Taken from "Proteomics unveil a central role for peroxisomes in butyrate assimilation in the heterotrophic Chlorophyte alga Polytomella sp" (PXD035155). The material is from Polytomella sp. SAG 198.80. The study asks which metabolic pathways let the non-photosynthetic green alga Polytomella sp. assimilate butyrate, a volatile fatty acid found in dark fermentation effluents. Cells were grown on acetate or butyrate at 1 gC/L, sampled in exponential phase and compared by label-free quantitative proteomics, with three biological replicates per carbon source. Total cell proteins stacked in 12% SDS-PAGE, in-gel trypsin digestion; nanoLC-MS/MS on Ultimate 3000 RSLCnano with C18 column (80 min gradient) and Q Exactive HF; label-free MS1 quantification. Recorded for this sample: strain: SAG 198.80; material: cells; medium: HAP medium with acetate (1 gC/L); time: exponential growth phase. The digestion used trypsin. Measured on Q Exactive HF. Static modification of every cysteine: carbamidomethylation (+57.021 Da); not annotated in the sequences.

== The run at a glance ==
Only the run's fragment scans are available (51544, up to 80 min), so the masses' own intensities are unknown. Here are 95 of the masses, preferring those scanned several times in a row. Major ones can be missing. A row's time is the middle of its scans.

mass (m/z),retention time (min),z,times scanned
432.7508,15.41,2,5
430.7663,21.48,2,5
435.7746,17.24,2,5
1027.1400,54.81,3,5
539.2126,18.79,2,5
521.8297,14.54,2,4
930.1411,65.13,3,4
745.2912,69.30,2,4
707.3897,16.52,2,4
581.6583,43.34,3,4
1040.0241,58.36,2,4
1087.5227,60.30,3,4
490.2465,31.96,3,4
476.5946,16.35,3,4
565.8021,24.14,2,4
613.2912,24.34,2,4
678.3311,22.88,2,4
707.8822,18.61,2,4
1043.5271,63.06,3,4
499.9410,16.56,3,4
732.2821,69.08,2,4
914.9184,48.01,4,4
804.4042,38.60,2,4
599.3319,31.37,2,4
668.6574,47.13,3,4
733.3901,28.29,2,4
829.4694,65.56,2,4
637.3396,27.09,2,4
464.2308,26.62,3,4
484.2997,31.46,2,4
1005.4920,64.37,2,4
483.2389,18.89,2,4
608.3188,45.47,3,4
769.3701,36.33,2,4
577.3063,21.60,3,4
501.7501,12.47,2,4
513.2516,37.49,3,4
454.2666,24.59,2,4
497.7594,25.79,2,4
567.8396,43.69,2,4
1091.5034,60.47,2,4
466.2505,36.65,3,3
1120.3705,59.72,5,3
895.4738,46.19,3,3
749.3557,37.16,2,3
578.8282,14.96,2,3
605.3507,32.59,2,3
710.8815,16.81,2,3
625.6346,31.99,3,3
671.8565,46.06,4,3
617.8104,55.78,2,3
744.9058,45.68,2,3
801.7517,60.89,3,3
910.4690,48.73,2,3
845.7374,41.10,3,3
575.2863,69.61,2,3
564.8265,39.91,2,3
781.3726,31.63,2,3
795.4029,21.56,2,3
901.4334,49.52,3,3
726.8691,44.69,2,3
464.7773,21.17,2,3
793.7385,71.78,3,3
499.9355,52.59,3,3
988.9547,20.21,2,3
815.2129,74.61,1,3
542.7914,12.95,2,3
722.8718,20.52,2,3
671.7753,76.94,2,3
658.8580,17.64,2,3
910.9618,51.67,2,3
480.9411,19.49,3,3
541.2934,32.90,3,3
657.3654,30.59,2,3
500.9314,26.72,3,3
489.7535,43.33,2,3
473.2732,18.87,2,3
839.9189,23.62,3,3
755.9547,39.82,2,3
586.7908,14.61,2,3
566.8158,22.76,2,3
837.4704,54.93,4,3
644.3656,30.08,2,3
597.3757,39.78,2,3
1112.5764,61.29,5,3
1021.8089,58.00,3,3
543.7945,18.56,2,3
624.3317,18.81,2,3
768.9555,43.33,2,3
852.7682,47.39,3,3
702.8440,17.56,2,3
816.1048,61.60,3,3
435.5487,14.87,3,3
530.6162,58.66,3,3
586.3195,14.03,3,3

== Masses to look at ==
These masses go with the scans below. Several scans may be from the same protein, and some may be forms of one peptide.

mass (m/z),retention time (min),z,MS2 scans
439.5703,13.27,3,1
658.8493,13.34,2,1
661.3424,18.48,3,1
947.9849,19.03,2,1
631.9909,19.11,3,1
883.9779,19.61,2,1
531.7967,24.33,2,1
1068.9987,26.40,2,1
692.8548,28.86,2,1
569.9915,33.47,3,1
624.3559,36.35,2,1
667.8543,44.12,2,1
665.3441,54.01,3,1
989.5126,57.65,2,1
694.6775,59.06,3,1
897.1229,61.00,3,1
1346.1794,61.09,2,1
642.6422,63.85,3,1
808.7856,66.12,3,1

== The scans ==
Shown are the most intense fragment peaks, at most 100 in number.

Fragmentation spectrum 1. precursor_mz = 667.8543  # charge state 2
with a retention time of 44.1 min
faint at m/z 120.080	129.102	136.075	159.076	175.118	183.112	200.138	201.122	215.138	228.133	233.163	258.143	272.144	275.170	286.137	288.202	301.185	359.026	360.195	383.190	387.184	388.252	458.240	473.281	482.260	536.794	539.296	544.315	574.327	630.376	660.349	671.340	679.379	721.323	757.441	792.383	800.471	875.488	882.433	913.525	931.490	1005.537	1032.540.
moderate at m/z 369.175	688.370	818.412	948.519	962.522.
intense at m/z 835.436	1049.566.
Proposed peptide: DAVTIFNTLANR [almost certain, 99%]
Source protein: Uncharacterized protein (PPAR00522_LOCUS17100, A0A7S0YMV7, Polytomella parva)
Fragment annotation: 120.080 -> imm(F), 159.076 -> a2, 175.118 -> y1, 183.112 -> VT-H2O internal, 201.122 -> VT internal, 215.138 -> TI internal, 258.143 -> a3, 286.137 -> b3, 360.195 -> y3, 369.175 -> b4-H2O, 387.184 -> b4, 473.281 -> y4, 482.260 -> b5-H2O, 574.327 -> y5, 671.340 -> y6-NH3, 688.370 -> y6, 818.412 -> y7-NH3, 835.436 -> y7, 931.490 -> y8-NH3, 948.519 -> y8, 1032.540 -> y9-NH3, 1049.566 -> y9

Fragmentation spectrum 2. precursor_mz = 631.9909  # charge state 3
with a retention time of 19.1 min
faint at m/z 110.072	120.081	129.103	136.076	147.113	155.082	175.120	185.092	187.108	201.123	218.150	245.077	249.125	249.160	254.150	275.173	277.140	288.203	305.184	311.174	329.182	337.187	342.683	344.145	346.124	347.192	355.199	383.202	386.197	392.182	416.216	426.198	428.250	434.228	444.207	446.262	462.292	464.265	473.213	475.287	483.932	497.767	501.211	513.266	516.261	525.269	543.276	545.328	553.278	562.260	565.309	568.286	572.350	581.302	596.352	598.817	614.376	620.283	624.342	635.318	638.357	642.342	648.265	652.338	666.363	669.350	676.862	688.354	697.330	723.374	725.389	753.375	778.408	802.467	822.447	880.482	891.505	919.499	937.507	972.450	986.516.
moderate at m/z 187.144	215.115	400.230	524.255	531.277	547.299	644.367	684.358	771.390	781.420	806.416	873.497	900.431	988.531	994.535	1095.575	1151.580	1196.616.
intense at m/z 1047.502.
Proposed peptide: VDETPGVTTGGVHLPESAK [almost certain, 99%]
Source protein: 20 kDa chaperonin, chloroplastic (PPAR00522_LOCUS6160, A0A7S0UWH3, Polytomella parva)
Fragment annotation: 110.072 -> imm(H), 129.103 -> y1-H2O, 147.113 -> y1, 187.108 -> a2, 201.123 -> y2-NH3, 218.150 -> y2, 254.150 -> PGV internal, 305.184 -> y3, 344.145 -> b3, 346.124 -> DET internal, 355.199 -> TPGV internal, 416.216 -> y4-H2O, 434.228 -> y4, 497.767 -> y10^2+, 513.266 -> y5-H2O, 531.277 -> y5, 598.817 -> y12^2+, 644.367 -> y6, 676.862 -> y14^2+, 725.389 -> y15^2+, 781.420 -> y7, 880.482 -> y8, 900.431 -> b9, 919.499 -> y9-H2O, 937.507 -> y9, 994.535 -> y10, 1095.575 -> y11, 1196.616 -> y12

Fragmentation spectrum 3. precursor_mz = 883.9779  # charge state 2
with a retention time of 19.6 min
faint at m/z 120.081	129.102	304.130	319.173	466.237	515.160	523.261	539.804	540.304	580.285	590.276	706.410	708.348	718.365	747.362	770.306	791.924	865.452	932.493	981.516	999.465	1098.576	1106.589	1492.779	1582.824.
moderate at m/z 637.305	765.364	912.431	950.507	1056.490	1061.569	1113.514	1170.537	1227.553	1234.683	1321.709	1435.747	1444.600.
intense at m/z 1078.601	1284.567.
Proposed peptide: AIFNSGVPGPRPEVAQK [highly likely, 90%]
Source protein: Uncharacterized protein (PPAR00522_LOCUS17100, A0A7S0YMV7, Polytomella parva)
Fragment annotation: 120.081 -> imm(F), 129.102 -> y1-H2O, 539.804 -> y10^2+, 540.304 -> y10^2+ iso1, 791.924 -> y15^2+, 1061.569 -> y10-NH3, 1078.601 -> y10, 1234.683 -> y12, 1321.709 -> y13, 1435.747 -> y14, 1492.779 -> b15, 1582.824 -> y15

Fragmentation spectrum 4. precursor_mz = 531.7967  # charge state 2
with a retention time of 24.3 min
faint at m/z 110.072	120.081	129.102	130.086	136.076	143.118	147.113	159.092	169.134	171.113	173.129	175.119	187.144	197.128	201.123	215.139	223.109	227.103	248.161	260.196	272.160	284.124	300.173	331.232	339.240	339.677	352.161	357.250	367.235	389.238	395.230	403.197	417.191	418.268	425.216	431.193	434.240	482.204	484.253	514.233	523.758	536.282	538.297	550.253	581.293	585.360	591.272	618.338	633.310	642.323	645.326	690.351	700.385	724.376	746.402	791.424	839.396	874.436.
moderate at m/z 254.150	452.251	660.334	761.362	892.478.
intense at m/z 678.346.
Proposed peptide: AVTIPEGFTK [almost certain, 99%]
Source protein: 20 kDa chaperonin, chloroplastic (PPAR00522_LOCUS6160, A0A7S0UWH3, Polytomella parva)
Fragment annotation: 120.081 -> imm(F), 129.102 -> y1-H2O, 130.086 -> y1-NH3, 143.118 -> a2, 147.113 -> y1, 171.113 -> b2, 173.129 -> VT-CO internal, 187.144 -> TI-CO internal, 197.128 -> TI-H2O internal, 201.123 -> VT internal, 215.139 -> TI internal, 227.103 -> PE internal, 248.161 -> y2, 254.150 -> b3-H2O, 272.160 -> b3, 284.124 -> PEG internal, 339.677 -> y6^2+, 367.235 -> b4-H2O, 395.230 -> y3, 431.193 -> PEGF internal, 434.240 -> y4-H2O, 452.251 -> y4, 581.293 -> y5, 660.334 -> y6-H2O, 678.346 -> y6, 791.424 -> y7, 892.478 -> y8

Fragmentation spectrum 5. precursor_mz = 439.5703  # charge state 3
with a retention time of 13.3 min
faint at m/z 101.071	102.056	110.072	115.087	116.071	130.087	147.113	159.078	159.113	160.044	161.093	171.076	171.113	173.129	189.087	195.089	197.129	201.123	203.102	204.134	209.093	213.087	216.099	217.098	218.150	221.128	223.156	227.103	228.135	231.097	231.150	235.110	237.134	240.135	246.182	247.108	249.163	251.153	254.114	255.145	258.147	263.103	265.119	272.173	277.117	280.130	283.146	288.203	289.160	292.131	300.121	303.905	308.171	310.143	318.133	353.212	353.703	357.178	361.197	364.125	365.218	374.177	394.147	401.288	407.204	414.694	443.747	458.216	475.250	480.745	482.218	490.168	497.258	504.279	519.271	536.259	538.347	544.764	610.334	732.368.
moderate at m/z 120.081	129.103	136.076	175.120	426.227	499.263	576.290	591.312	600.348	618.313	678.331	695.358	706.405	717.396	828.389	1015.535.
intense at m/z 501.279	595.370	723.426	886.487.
Proposed peptide: LSTEYQGHIIR [almost certain, 99%]
Source protein: Uncharacterized protein (PPAR00522_LOCUS17100, A0A7S0YMV7, Polytomella parva)
Fragment annotation: 101.071 -> imm(Q), 102.056 -> imm(E), 110.072 -> imm(H), 136.076 -> imm(Y), 161.093 -> ST-CO internal, 171.076 -> ST-H2O internal, 173.129 -> a2, 175.120 -> y1, 189.087 -> ST internal, 195.089 -> GH internal, 201.123 -> b2, 203.102 -> TE-CO internal, 213.087 -> TE-H2O internal, 223.156 -> HI-CO internal, 231.097 -> TE internal, 251.153 -> HI internal, 288.203 -> y2, 292.131 -> YQ internal, 308.171 -> GHI internal, 353.703 -> y6-NH3^2+, 401.288 -> y3, 443.747 -> y7^2+, 499.263 -> y8-H2O^2+, 538.347 -> y4, 595.370 -> y5, 706.405 -> y6-NH3, 723.426 -> y6, 886.487 -> y7, 1015.535 -> y8

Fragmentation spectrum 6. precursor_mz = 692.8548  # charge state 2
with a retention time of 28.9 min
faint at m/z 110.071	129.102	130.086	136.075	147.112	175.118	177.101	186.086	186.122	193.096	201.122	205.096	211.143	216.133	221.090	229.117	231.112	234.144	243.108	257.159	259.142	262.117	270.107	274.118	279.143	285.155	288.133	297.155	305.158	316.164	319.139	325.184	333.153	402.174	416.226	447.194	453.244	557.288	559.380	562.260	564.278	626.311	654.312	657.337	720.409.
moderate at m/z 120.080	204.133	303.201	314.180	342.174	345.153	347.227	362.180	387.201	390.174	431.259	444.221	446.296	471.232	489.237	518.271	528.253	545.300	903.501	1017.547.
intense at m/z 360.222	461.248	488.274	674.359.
Proposed peptide: YGFNSQEIVLSK [highly likely, 90%]
Source protein: 20 kDa chaperonin, chloroplastic (PPAR00522_LOCUS6160, A0A7S0UWH3, Polytomella parva)
Fragment annotation: 120.080 -> imm(F), 129.102 -> y1-H2O, 130.086 -> y1-NH3, 136.075 -> imm(Y), 147.112 -> y1, 193.096 -> a2, 216.133 -> y2-H2O, 221.090 -> b2, 234.144 -> y2, 347.227 -> y3, 446.296 -> y4, 559.380 -> y5, 903.501 -> y8, 1017.547 -> y9

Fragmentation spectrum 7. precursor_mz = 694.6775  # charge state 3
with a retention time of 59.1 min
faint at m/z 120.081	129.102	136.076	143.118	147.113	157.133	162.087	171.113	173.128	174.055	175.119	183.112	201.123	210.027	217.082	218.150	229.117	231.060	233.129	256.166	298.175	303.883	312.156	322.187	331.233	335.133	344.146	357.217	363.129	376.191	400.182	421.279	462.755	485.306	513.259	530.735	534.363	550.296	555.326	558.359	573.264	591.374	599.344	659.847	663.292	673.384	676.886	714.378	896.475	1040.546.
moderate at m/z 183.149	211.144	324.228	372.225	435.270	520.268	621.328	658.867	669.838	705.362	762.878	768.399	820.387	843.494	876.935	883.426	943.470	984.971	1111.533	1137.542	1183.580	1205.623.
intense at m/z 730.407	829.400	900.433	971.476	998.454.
Proposed peptide: ISELDDAAIDDFADLFRR [almost certain, 99%]
Source protein: Uncharacterized protein (PPAR00522_LOCUS17100, A0A7S0YMV7, Polytomella parva)
Fragment annotation: 120.081 -> imm(F), 173.128 -> a2, 175.119 -> y1, 183.112 -> b2-H2O, 201.123 -> b2, 312.156 -> b3-H2O, 462.755 -> y7^2+, 520.268 -> y8^2+, 591.374 -> y4, 669.838 -> y11^2+, 705.362 -> y12^2+, 762.878 -> y13^2+, 820.387 -> y14^2+, 876.935 -> y15^2+, 984.971 -> y17^2+, 1137.542 -> y9-NH3

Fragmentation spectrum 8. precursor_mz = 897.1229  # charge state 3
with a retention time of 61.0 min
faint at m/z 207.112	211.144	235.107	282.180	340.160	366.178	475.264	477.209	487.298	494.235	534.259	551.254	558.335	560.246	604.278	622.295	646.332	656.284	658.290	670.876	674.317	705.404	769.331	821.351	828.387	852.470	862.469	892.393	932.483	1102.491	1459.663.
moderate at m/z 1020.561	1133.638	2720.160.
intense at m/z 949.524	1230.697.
Proposed peptide: SFANTGLM(+15.99)AGPGPNQPLAPFFAALQR [highly likely, 90%]
Source protein: Uncharacterized protein (PPAR00522_LOCUS17100, A0A7S0YMV7, Polytomella parva)
Fragment annotation: 207.112 -> a2, 211.144 -> PL internal, 235.107 -> b2, 282.180 -> PLA internal, 340.160 -> PNQ internal, 366.178 -> FFA internal, 475.264 -> y8^2+, 487.298 -> y4, 494.235 -> PGPNQ internal, 558.335 -> y5, 560.246 -> b6-H2O, 674.317 -> b7-NH3, 705.404 -> y6, 821.351 -> b8-NH3, 852.470 -> y7, 862.469 -> y16^2+, 892.393 -> b9-NH3, 949.524 -> y8, 1020.561 -> y9, 1102.491 -> b12-H2O, 1133.638 -> y10, 1230.697 -> y11, 1459.663 -> b15

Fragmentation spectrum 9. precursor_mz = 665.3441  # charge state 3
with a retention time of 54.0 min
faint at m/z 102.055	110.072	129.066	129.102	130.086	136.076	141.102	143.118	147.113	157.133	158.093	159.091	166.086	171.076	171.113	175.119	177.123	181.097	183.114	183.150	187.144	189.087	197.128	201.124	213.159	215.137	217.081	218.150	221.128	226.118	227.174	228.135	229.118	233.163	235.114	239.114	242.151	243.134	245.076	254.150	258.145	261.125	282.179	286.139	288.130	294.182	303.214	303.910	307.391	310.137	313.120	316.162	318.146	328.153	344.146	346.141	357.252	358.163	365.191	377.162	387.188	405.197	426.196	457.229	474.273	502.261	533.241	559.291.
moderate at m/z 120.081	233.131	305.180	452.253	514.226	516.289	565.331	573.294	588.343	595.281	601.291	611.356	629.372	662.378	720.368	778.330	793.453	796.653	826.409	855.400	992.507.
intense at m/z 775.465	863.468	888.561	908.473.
Proposed peptide: M(+15.99)IGLAGSPTELDEVLFSAK [almost certain, 99%]
Source protein: Uncharacterized protein (PPAR00522_LOCUS17100, A0A7S0YMV7, Polytomella parva)
Fragment annotation: 102.055 -> imm(E), 120.081 -> imm(F), 129.102 -> y1-H2O, 130.086 -> y1-NH3, 147.113 -> y1, 197.128 -> b2-CH4SO, 201.124 -> y2-NH3, 218.150 -> y2, 233.131 -> a2, 242.151 -> GLA internal, 254.150 -> b3-CH4SO, 261.125 -> b2, 286.139 -> SPT internal, 305.180 -> y3, 310.137 -> PTE-H2O internal, 318.146 -> b3, 328.153 -> PTE internal, 344.146 -> DEV internal, 358.163 -> ELD internal, 452.253 -> y4, 457.229 -> LDEV internal, 474.273 -> a5, 502.261 -> b5, 559.291 -> b6, 565.331 -> y5, 793.453 -> y7, 826.409 -> b9-H2O, 908.473 -> y8
Probable co-eluting peptide: THNLEPYFESFINNLR, charge 3, m/z 665.33; its peaks: 175.119 -> y1, 239.114 -> b2, 516.289 -> y4, 595.281 -> b5, 629.372 -> y5, 855.400 -> b7, 863.468 -> y7

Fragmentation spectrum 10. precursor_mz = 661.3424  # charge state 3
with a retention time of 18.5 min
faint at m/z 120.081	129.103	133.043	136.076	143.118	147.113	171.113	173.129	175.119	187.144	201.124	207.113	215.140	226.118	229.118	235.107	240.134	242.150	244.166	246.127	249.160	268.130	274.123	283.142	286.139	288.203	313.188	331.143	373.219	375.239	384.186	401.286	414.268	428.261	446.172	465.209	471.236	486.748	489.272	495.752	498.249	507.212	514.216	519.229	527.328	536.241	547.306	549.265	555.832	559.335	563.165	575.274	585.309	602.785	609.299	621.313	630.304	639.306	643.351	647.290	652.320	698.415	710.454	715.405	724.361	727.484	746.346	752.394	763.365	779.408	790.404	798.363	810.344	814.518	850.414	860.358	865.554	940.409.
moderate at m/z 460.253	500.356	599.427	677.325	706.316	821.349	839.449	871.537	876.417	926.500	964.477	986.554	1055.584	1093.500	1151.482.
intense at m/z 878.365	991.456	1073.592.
Proposed peptide: YAGDKM(+15.99)QVSDGSQVVILR [almost certain, 99%]
Source protein: 20 kDa chaperonin, chloroplastic (PPAR00522_LOCUS6160, A0A7S0UWH3, Polytomella parva)
Fragment annotation: 136.076 -> imm(Y), 175.119 -> y1, 207.113 -> a2, 235.107 -> b2, 268.130 -> b5^2+, 274.123 -> b3-H2O, 288.203 -> y2, 401.286 -> y3, 500.356 -> y4, 599.427 -> y5, 710.454 -> y6-NH3, 727.484 -> y6, 746.346 -> b7-CH4SO, 810.344 -> b7, 814.518 -> y7, 871.537 -> y8, 986.554 -> y9, 1055.584 -> y10-H2O, 1073.592 -> y10, 1151.482 -> b11-NH3

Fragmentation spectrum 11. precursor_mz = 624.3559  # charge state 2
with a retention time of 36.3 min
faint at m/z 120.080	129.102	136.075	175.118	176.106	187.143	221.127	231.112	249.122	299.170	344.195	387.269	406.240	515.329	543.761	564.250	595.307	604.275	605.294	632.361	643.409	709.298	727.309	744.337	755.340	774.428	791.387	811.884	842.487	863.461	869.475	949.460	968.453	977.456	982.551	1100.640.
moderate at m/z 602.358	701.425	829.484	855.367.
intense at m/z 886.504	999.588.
Proposed peptide: FTIGQVSQIVR [almost certain, 99%]
Source protein: Uncharacterized protein (PPAR00522_LOCUS17100, A0A7S0YMV7, Polytomella parva)
Fragment annotation: 120.080 -> imm(F), 175.118 -> y1, 221.127 -> a2, 231.112 -> b2-H2O, 249.122 -> b2, 299.170 -> IGQ internal, 344.195 -> b3-H2O, 387.269 -> y3, 406.240 -> y7-H2O^2+, 515.329 -> y4, 602.358 -> y5, 701.425 -> y6, 829.484 -> y7, 869.475 -> y8-NH3, 886.504 -> y8, 999.588 -> y9, 1100.640 -> y10

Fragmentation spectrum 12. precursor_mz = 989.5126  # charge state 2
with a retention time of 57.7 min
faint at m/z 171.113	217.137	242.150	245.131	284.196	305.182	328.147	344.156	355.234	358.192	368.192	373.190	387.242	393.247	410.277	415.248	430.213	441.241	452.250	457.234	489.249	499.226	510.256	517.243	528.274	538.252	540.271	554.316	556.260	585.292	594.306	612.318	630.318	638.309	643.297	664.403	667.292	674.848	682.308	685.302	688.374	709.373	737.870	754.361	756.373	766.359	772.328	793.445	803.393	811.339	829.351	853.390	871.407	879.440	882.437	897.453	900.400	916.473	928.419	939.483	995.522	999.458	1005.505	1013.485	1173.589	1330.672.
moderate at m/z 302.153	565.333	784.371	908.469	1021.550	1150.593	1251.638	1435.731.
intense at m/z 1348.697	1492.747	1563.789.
Against scan 9, the neutral mass is about 16.00 Da lighter. Shared peaks include that scan's y3, y4, y5, y7 and y8. Shifted by that mass: that scan's b2 to 245.131, b3 to 302.153.
Proposed peptide: MIGLAGSPTELDEVLFSAK [almost certain, 99%]
Source protein: Uncharacterized protein (PPAR00522_LOCUS17100, A0A7S0YMV7, Polytomella parva)
Fragment annotation: 171.113 -> IG internal, 217.137 -> a2, 242.150 -> GLA internal, 245.131 -> b2, 284.196 -> IGL internal, 302.153 -> b3, 305.182 -> y3, 328.147 -> PTE internal, 355.234 -> IGLA internal, 452.250 -> y4, 556.260 -> PTELD internal, 565.333 -> y5, 612.318 -> b7-H2O, 664.403 -> y6, 674.848 -> y12^2+, 685.302 -> PTELDE internal, 709.373 -> b8-H2O, 737.870 -> y14-H2O^2+, 793.445 -> y7, 908.469 -> y8, 1021.550 -> y9, 1150.593 -> y10, 1251.638 -> y11, 1330.672 -> y12-H2O, 1348.697 -> y12, 1435.731 -> y13, 1492.747 -> y14, 1563.789 -> y15

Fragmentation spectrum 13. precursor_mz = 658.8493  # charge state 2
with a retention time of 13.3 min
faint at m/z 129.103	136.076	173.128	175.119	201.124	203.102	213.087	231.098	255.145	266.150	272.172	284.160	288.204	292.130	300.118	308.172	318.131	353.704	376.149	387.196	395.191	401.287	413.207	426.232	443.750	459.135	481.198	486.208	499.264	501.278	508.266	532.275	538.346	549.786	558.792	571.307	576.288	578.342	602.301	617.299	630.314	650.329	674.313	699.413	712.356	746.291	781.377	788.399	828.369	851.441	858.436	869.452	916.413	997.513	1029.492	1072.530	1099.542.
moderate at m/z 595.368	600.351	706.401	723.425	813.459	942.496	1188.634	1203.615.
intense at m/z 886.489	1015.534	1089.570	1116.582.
Same neutral mass as scan 5, at another charge and at about the same time. Recurring here: scan 5's y2, y3, y4, y5, y6, y7, y7^2+ and y8.
Proposed peptide: LSTEYQGHIIR [almost certain, 99%]
Source protein: Uncharacterized protein (PPAR00522_LOCUS17100, A0A7S0YMV7, Polytomella parva)
Fragment annotation: 136.076 -> imm(Y), 173.128 -> a2, 175.119 -> y1, 201.124 -> b2, 203.102 -> TE-CO internal, 213.087 -> TE-H2O internal, 231.098 -> TE internal, 284.160 -> b3-H2O, 288.204 -> y2, 292.130 -> YQ internal, 300.118 -> STE-H2O internal, 308.172 -> GHI internal, 318.131 -> STE internal, 353.704 -> y6-NH3^2+, 401.287 -> y3, 413.207 -> b4-H2O, 443.750 -> y7^2+, 486.208 -> YQGH internal, 499.264 -> y8-H2O^2+, 508.266 -> y8^2+, 538.346 -> y4, 549.786 -> y9-H2O^2+, 558.792 -> y9^2+, 578.342 -> y5-NH3, 595.368 -> y5, 602.301 -> y10^2+, 650.329 -> p-NH3^2+, 706.401 -> y6-NH3, 723.425 -> y6, 869.452 -> y7-NH3, 886.489 -> y7, 916.413 -> b8, 997.513 -> y8-H2O, 1015.534 -> y8, 1029.492 -> b9, 1099.542 -> y9-NH3, 1116.582 -> y9, 1203.615 -> y10

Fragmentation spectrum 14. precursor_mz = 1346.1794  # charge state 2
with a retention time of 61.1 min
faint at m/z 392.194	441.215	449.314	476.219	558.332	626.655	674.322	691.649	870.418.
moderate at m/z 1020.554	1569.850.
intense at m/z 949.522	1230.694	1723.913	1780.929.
Proposed peptide: SFANTGLM(+15.99)AGPGPNQPLAPFFAALQR selected as M+2 [more likely than not, 70%] / SFAN(+0.98)TGLM(+15.99)AGPGPNQPLAPFFAALQR selected as M+1 [less likely, 15%]
Source protein: Uncharacterized protein (PPAR00522_LOCUS17100, A0A7S0YMV7, Polytomella parva)
Fragment annotation, assuming the first: 392.194 -> PFF internal, 558.332 -> y5, 949.522 -> y8, 1020.554 -> y9, 1230.694 -> y11, 1569.850 -> y14, 1723.913 -> y16, 1780.929 -> y17

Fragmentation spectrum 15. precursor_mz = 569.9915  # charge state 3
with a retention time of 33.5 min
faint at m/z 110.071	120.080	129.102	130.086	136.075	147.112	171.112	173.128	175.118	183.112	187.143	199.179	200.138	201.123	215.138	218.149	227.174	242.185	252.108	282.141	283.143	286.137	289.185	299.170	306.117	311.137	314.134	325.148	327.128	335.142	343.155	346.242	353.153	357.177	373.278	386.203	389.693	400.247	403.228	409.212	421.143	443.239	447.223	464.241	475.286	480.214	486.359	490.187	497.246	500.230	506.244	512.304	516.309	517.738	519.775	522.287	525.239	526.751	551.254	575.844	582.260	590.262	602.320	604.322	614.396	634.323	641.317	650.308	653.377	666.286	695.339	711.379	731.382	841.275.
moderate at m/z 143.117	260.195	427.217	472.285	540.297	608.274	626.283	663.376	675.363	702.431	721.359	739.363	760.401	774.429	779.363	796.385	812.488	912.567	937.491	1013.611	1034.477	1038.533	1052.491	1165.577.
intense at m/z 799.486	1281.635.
Proposed peptide: GLSSVNHTIPSELLLK [almost certain, 99%]
Source protein: Uncharacterized protein (PPAR00522_LOCUS17100, A0A7S0YMV7, Polytomella parva)
Fragment annotation: 110.071 -> imm(H), 129.102 -> y1-H2O, 130.086 -> y1-NH3, 143.117 -> a2, 147.112 -> y1, 171.112 -> b2, 187.143 -> y3^2+, 242.185 -> y2-H2O, 260.195 -> y2, 314.134 -> PSE internal, 335.142 -> NHT-H2O internal, 353.153 -> NHT internal, 373.278 -> y3, 389.693 -> b8-H2O^2+, 400.247 -> y7^2+, 427.217 -> IPSE internal, 486.359 -> y4, 540.297 -> PSELL internal, 575.844 -> y10^2+, 653.377 -> PSELLL internal, 695.339 -> b7, 702.431 -> y6, 779.363 -> b8-NH3, 796.385 -> b8, 799.486 -> y7, 912.567 -> y8, 1013.611 -> y9
Probable co-eluting peptide: VTLLGDATYVAEEAKK, charge 3, m/z 569.97; its peaks: 201.123 -> b2, 346.242 -> y3, 475.286 -> y4, 604.322 -> y5, 675.363 -> y6, 774.429 -> y7, 937.491 -> y8, 1038.533 -> y9

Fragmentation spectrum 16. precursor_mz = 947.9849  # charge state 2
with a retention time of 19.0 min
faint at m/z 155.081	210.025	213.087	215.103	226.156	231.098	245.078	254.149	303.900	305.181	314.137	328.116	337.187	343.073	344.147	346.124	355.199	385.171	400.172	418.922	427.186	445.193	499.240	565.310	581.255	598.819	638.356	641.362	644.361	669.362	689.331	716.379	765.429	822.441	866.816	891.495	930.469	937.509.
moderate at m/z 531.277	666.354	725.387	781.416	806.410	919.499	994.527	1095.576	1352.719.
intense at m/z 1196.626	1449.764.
Proposed peptide: VDETPGVTTGGVHLPESAK selected as M+1 [almost certain, 99%]
Source protein: 20 kDa chaperonin, chloroplastic (PPAR00522_LOCUS6160, A0A7S0UWH3, Polytomella parva)
Fragment annotation: 155.081 -> PG internal, 213.087 -> ET-H2O internal, 215.103 -> b2, 231.098 -> ET internal, 245.078 -> DE internal, 254.149 -> PGV internal, 305.181 -> y3, 314.137 -> PES internal, 328.116 -> DET-H2O internal, 344.147 -> b3, 346.124 -> DET internal, 355.199 -> TPGV internal, 385.171 -> ETPG internal, 427.186 -> b4-H2O, 445.193 -> b4, 531.277 -> y5, 581.255 -> b6-H2O, 598.819 -> y12^2+, 644.361 -> y6, 716.379 -> y15-H2O^2+, 725.387 -> y15^2+, 781.416 -> y7, 919.499 -> y9-H2O, 937.509 -> y9, 994.527 -> y10, 1095.576 -> y11, 1196.626 -> y12, 1352.719 -> y14, 1449.764 -> y15

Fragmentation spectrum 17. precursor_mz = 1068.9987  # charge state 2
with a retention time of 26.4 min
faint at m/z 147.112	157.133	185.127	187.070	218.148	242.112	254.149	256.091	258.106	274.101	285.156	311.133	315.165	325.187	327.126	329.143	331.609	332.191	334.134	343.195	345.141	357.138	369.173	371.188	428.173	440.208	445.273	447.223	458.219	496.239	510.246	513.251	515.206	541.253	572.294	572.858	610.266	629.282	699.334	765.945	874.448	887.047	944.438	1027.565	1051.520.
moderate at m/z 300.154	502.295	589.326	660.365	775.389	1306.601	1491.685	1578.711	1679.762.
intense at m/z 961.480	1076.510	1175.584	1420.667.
Proposed peptide: LADASTSANMVDSVDASGLNAK [almost certain, 99%]
Source protein: Uncharacterized protein (PPAR00522_LOCUS17100, A0A7S0YMV7, Polytomella parva)
Fragment annotation: 147.112 -> y1, 157.133 -> a2, 185.127 -> b2, 187.070 -> AD internal, 218.148 -> y2, 256.091 -> DAS-H2O internal, 258.106 -> ADA internal, 274.101 -> DAS internal, 285.156 -> GLN internal, 300.154 -> b3, 315.165 -> y3-NH3, 332.191 -> y3, 343.195 -> a4, 371.188 -> b4, 440.208 -> b5-H2O, 445.273 -> y4, 458.219 -> b5, 502.295 -> y5, 541.253 -> b6-H2O, 572.294 -> y6-NH3, 589.326 -> y6, 660.365 -> y7, 699.334 -> b8-H2O, 775.389 -> y8, 874.448 -> y9, 961.480 -> y10, 1076.510 -> y11, 1175.584 -> y12, 1306.601 -> y13, 1420.667 -> y14, 1491.685 -> y15, 1578.711 -> y16, 1679.762 -> y17

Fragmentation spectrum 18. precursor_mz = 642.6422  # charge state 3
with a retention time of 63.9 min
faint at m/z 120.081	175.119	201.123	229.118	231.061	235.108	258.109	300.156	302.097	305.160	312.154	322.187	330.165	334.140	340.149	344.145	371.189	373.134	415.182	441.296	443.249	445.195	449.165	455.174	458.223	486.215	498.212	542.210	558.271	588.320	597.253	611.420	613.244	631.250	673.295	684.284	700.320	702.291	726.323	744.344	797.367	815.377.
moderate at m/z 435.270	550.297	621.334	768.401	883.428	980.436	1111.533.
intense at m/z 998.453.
Relative to scan 7, this peptide measures about 156.11 Da lighter. Recurring here: scan 7's b2 and y1. Moved by the same mass: that scan's y4 to 435.270 (y3 here).
Proposed peptide: ISELDDAAIDDFADLFR [almost certain, 99%]
Source protein: Uncharacterized protein (PPAR00522_LOCUS17100, A0A7S0YMV7, Polytomella parva)
Fragment annotation: 120.081 -> imm(F), 175.119 -> y1, 201.123 -> b2, 229.118 -> LD internal, 231.061 -> DD internal, 258.109 -> DAA internal, 300.156 -> AID internal, 302.097 -> DDA internal, 305.160 -> y2-NH3, 312.154 -> b3-H2O, 322.187 -> y2, 330.165 -> b3, 334.140 -> DFA internal, 344.145 -> LDD internal, 371.189 -> DAAI internal, 373.134 -> DDAA internal, 415.182 -> LDDA internal, 435.270 -> y3, 443.249 -> b4, 449.165 -> DDFA internal, 550.297 -> y4, 558.271 -> b5, 621.334 -> y5, 673.295 -> b6, 726.323 -> b7-H2O, 744.344 -> b7, 768.401 -> y6, 797.367 -> b8-H2O, 815.377 -> b8, 883.428 -> y7, 980.436 -> y8-H2O, 998.453 -> y8, 1111.533 -> y9

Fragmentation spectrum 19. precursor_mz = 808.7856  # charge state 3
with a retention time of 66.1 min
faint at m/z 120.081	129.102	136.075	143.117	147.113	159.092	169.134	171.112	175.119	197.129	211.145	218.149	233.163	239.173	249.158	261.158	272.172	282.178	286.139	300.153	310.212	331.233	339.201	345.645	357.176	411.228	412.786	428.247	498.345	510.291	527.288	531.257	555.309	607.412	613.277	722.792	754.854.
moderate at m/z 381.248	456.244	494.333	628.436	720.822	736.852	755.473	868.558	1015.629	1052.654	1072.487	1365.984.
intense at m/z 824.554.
Proposed peptide: AVDGLVASSWVDTAEVPVLAILAK [highly likely, 90%]
Source protein: Uncharacterized protein (PPAR00522_LOCUS17100, A0A7S0YMV7, Polytomella parva)
Fragment annotation: 129.102 -> y1-H2O, 143.117 -> a2, 147.113 -> y1, 159.092 -> imm(W), 169.134 -> VP-CO internal, 171.112 -> b2, 197.129 -> VP internal, 218.149 -> y2, 286.139 -> b3, 300.153 -> AEV internal, 310.212 -> PVL internal, 331.233 -> y3, 381.248 -> PVLA internal, 412.786 -> y8^2+, 428.247 -> a5, 456.244 -> b5, 494.333 -> PVLAI internal, 555.309 -> b6, 607.412 -> PVLAIL internal, 628.436 -> y6, 824.554 -> y8, 1052.654 -> y10

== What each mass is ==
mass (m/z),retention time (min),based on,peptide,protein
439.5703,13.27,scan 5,LSTEYQGHIIR,Uncharacterized protein (A0A7S0YMV7)
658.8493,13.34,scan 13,LSTEYQGHIIR,Uncharacterized protein (A0A7S0YMV7)
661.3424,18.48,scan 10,YAGDKM(+15.99)QVSDGSQVVILR,"20 kDa chaperonin, chloroplastic (A0A7S0UWH3)"
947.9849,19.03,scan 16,VDETPGVTTGGVHLPESAK selected as M+1,"20 kDa chaperonin, chloroplastic (A0A7S0UWH3)"
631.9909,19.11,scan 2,VDETPGVTTGGVHLPESAK,"20 kDa chaperonin, chloroplastic (A0A7S0UWH3)"
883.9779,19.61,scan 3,AIFNSGVPGPRPEVAQK,Uncharacterized protein (A0A7S0YMV7)
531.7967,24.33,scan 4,AVTIPEGFTK,"20 kDa chaperonin, chloroplastic (A0A7S0UWH3)"
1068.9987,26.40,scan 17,LADASTSANMVDSVDASGLNAK,Uncharacterized protein (A0A7S0YMV7)
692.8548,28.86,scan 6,YGFNSQEIVLSK,"20 kDa chaperonin, chloroplastic (A0A7S0UWH3)"
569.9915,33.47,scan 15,GLSSVNHTIPSELLLK,Uncharacterized protein (A0A7S0YMV7)
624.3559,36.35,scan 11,FTIGQVSQIVR,Uncharacterized protein (A0A7S0YMV7)
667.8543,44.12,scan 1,DAVTIFNTLANR,Uncharacterized protein (A0A7S0YMV7)
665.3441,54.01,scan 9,M(+15.99)IGLAGSPTELDEVLFSAK,Uncharacterized protein (A0A7S0YMV7)
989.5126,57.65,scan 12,MIGLAGSPTELDEVLFSAK,Uncharacterized protein (A0A7S0YMV7)
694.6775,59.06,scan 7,ISELDDAAIDDFADLFRR,Uncharacterized protein (A0A7S0YMV7)
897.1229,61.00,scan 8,SFANTGLM(+15.99)AGPGPNQPLAPFFAALQR,Uncharacterized protein (A0A7S0YMV7)
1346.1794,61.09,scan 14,SFANTGLM(+15.99)AGPGPNQPLAPFFAALQR selected as M+2 (uncertain),Uncharacterized protein (A0A7S0YMV7)
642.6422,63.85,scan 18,ISELDDAAIDDFADLFR,Uncharacterized protein (A0A7S0YMV7)
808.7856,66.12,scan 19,AVDGLVASSWVDTAEVPVLAILAK,Uncharacterized protein (A0A7S0YMV7)

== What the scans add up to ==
- Scans 1, 3, 5, 7, 8, 9, 11, 12, 13, 14, 15, 17, 18 and 19: 11 peptides of Uncharacterized protein (PPAR00522_LOCUS17100, A0A7S0YMV7, Polytomella parva). These scans cover residues 80-126, 175-201, 297-318, 334-345, 375-398, 440-465 and 471-488 of its 499 residues.
- Scans 2, 4, 6, 10 and 16: 4 peptides of 20 kDa chaperonin, chloroplastic (PPAR00522_LOCUS6160, A0A7S0UWH3, Polytomella parva). These scans cover residues 25-34, 101-112, 151-169 and 209-226 of its 234 residues.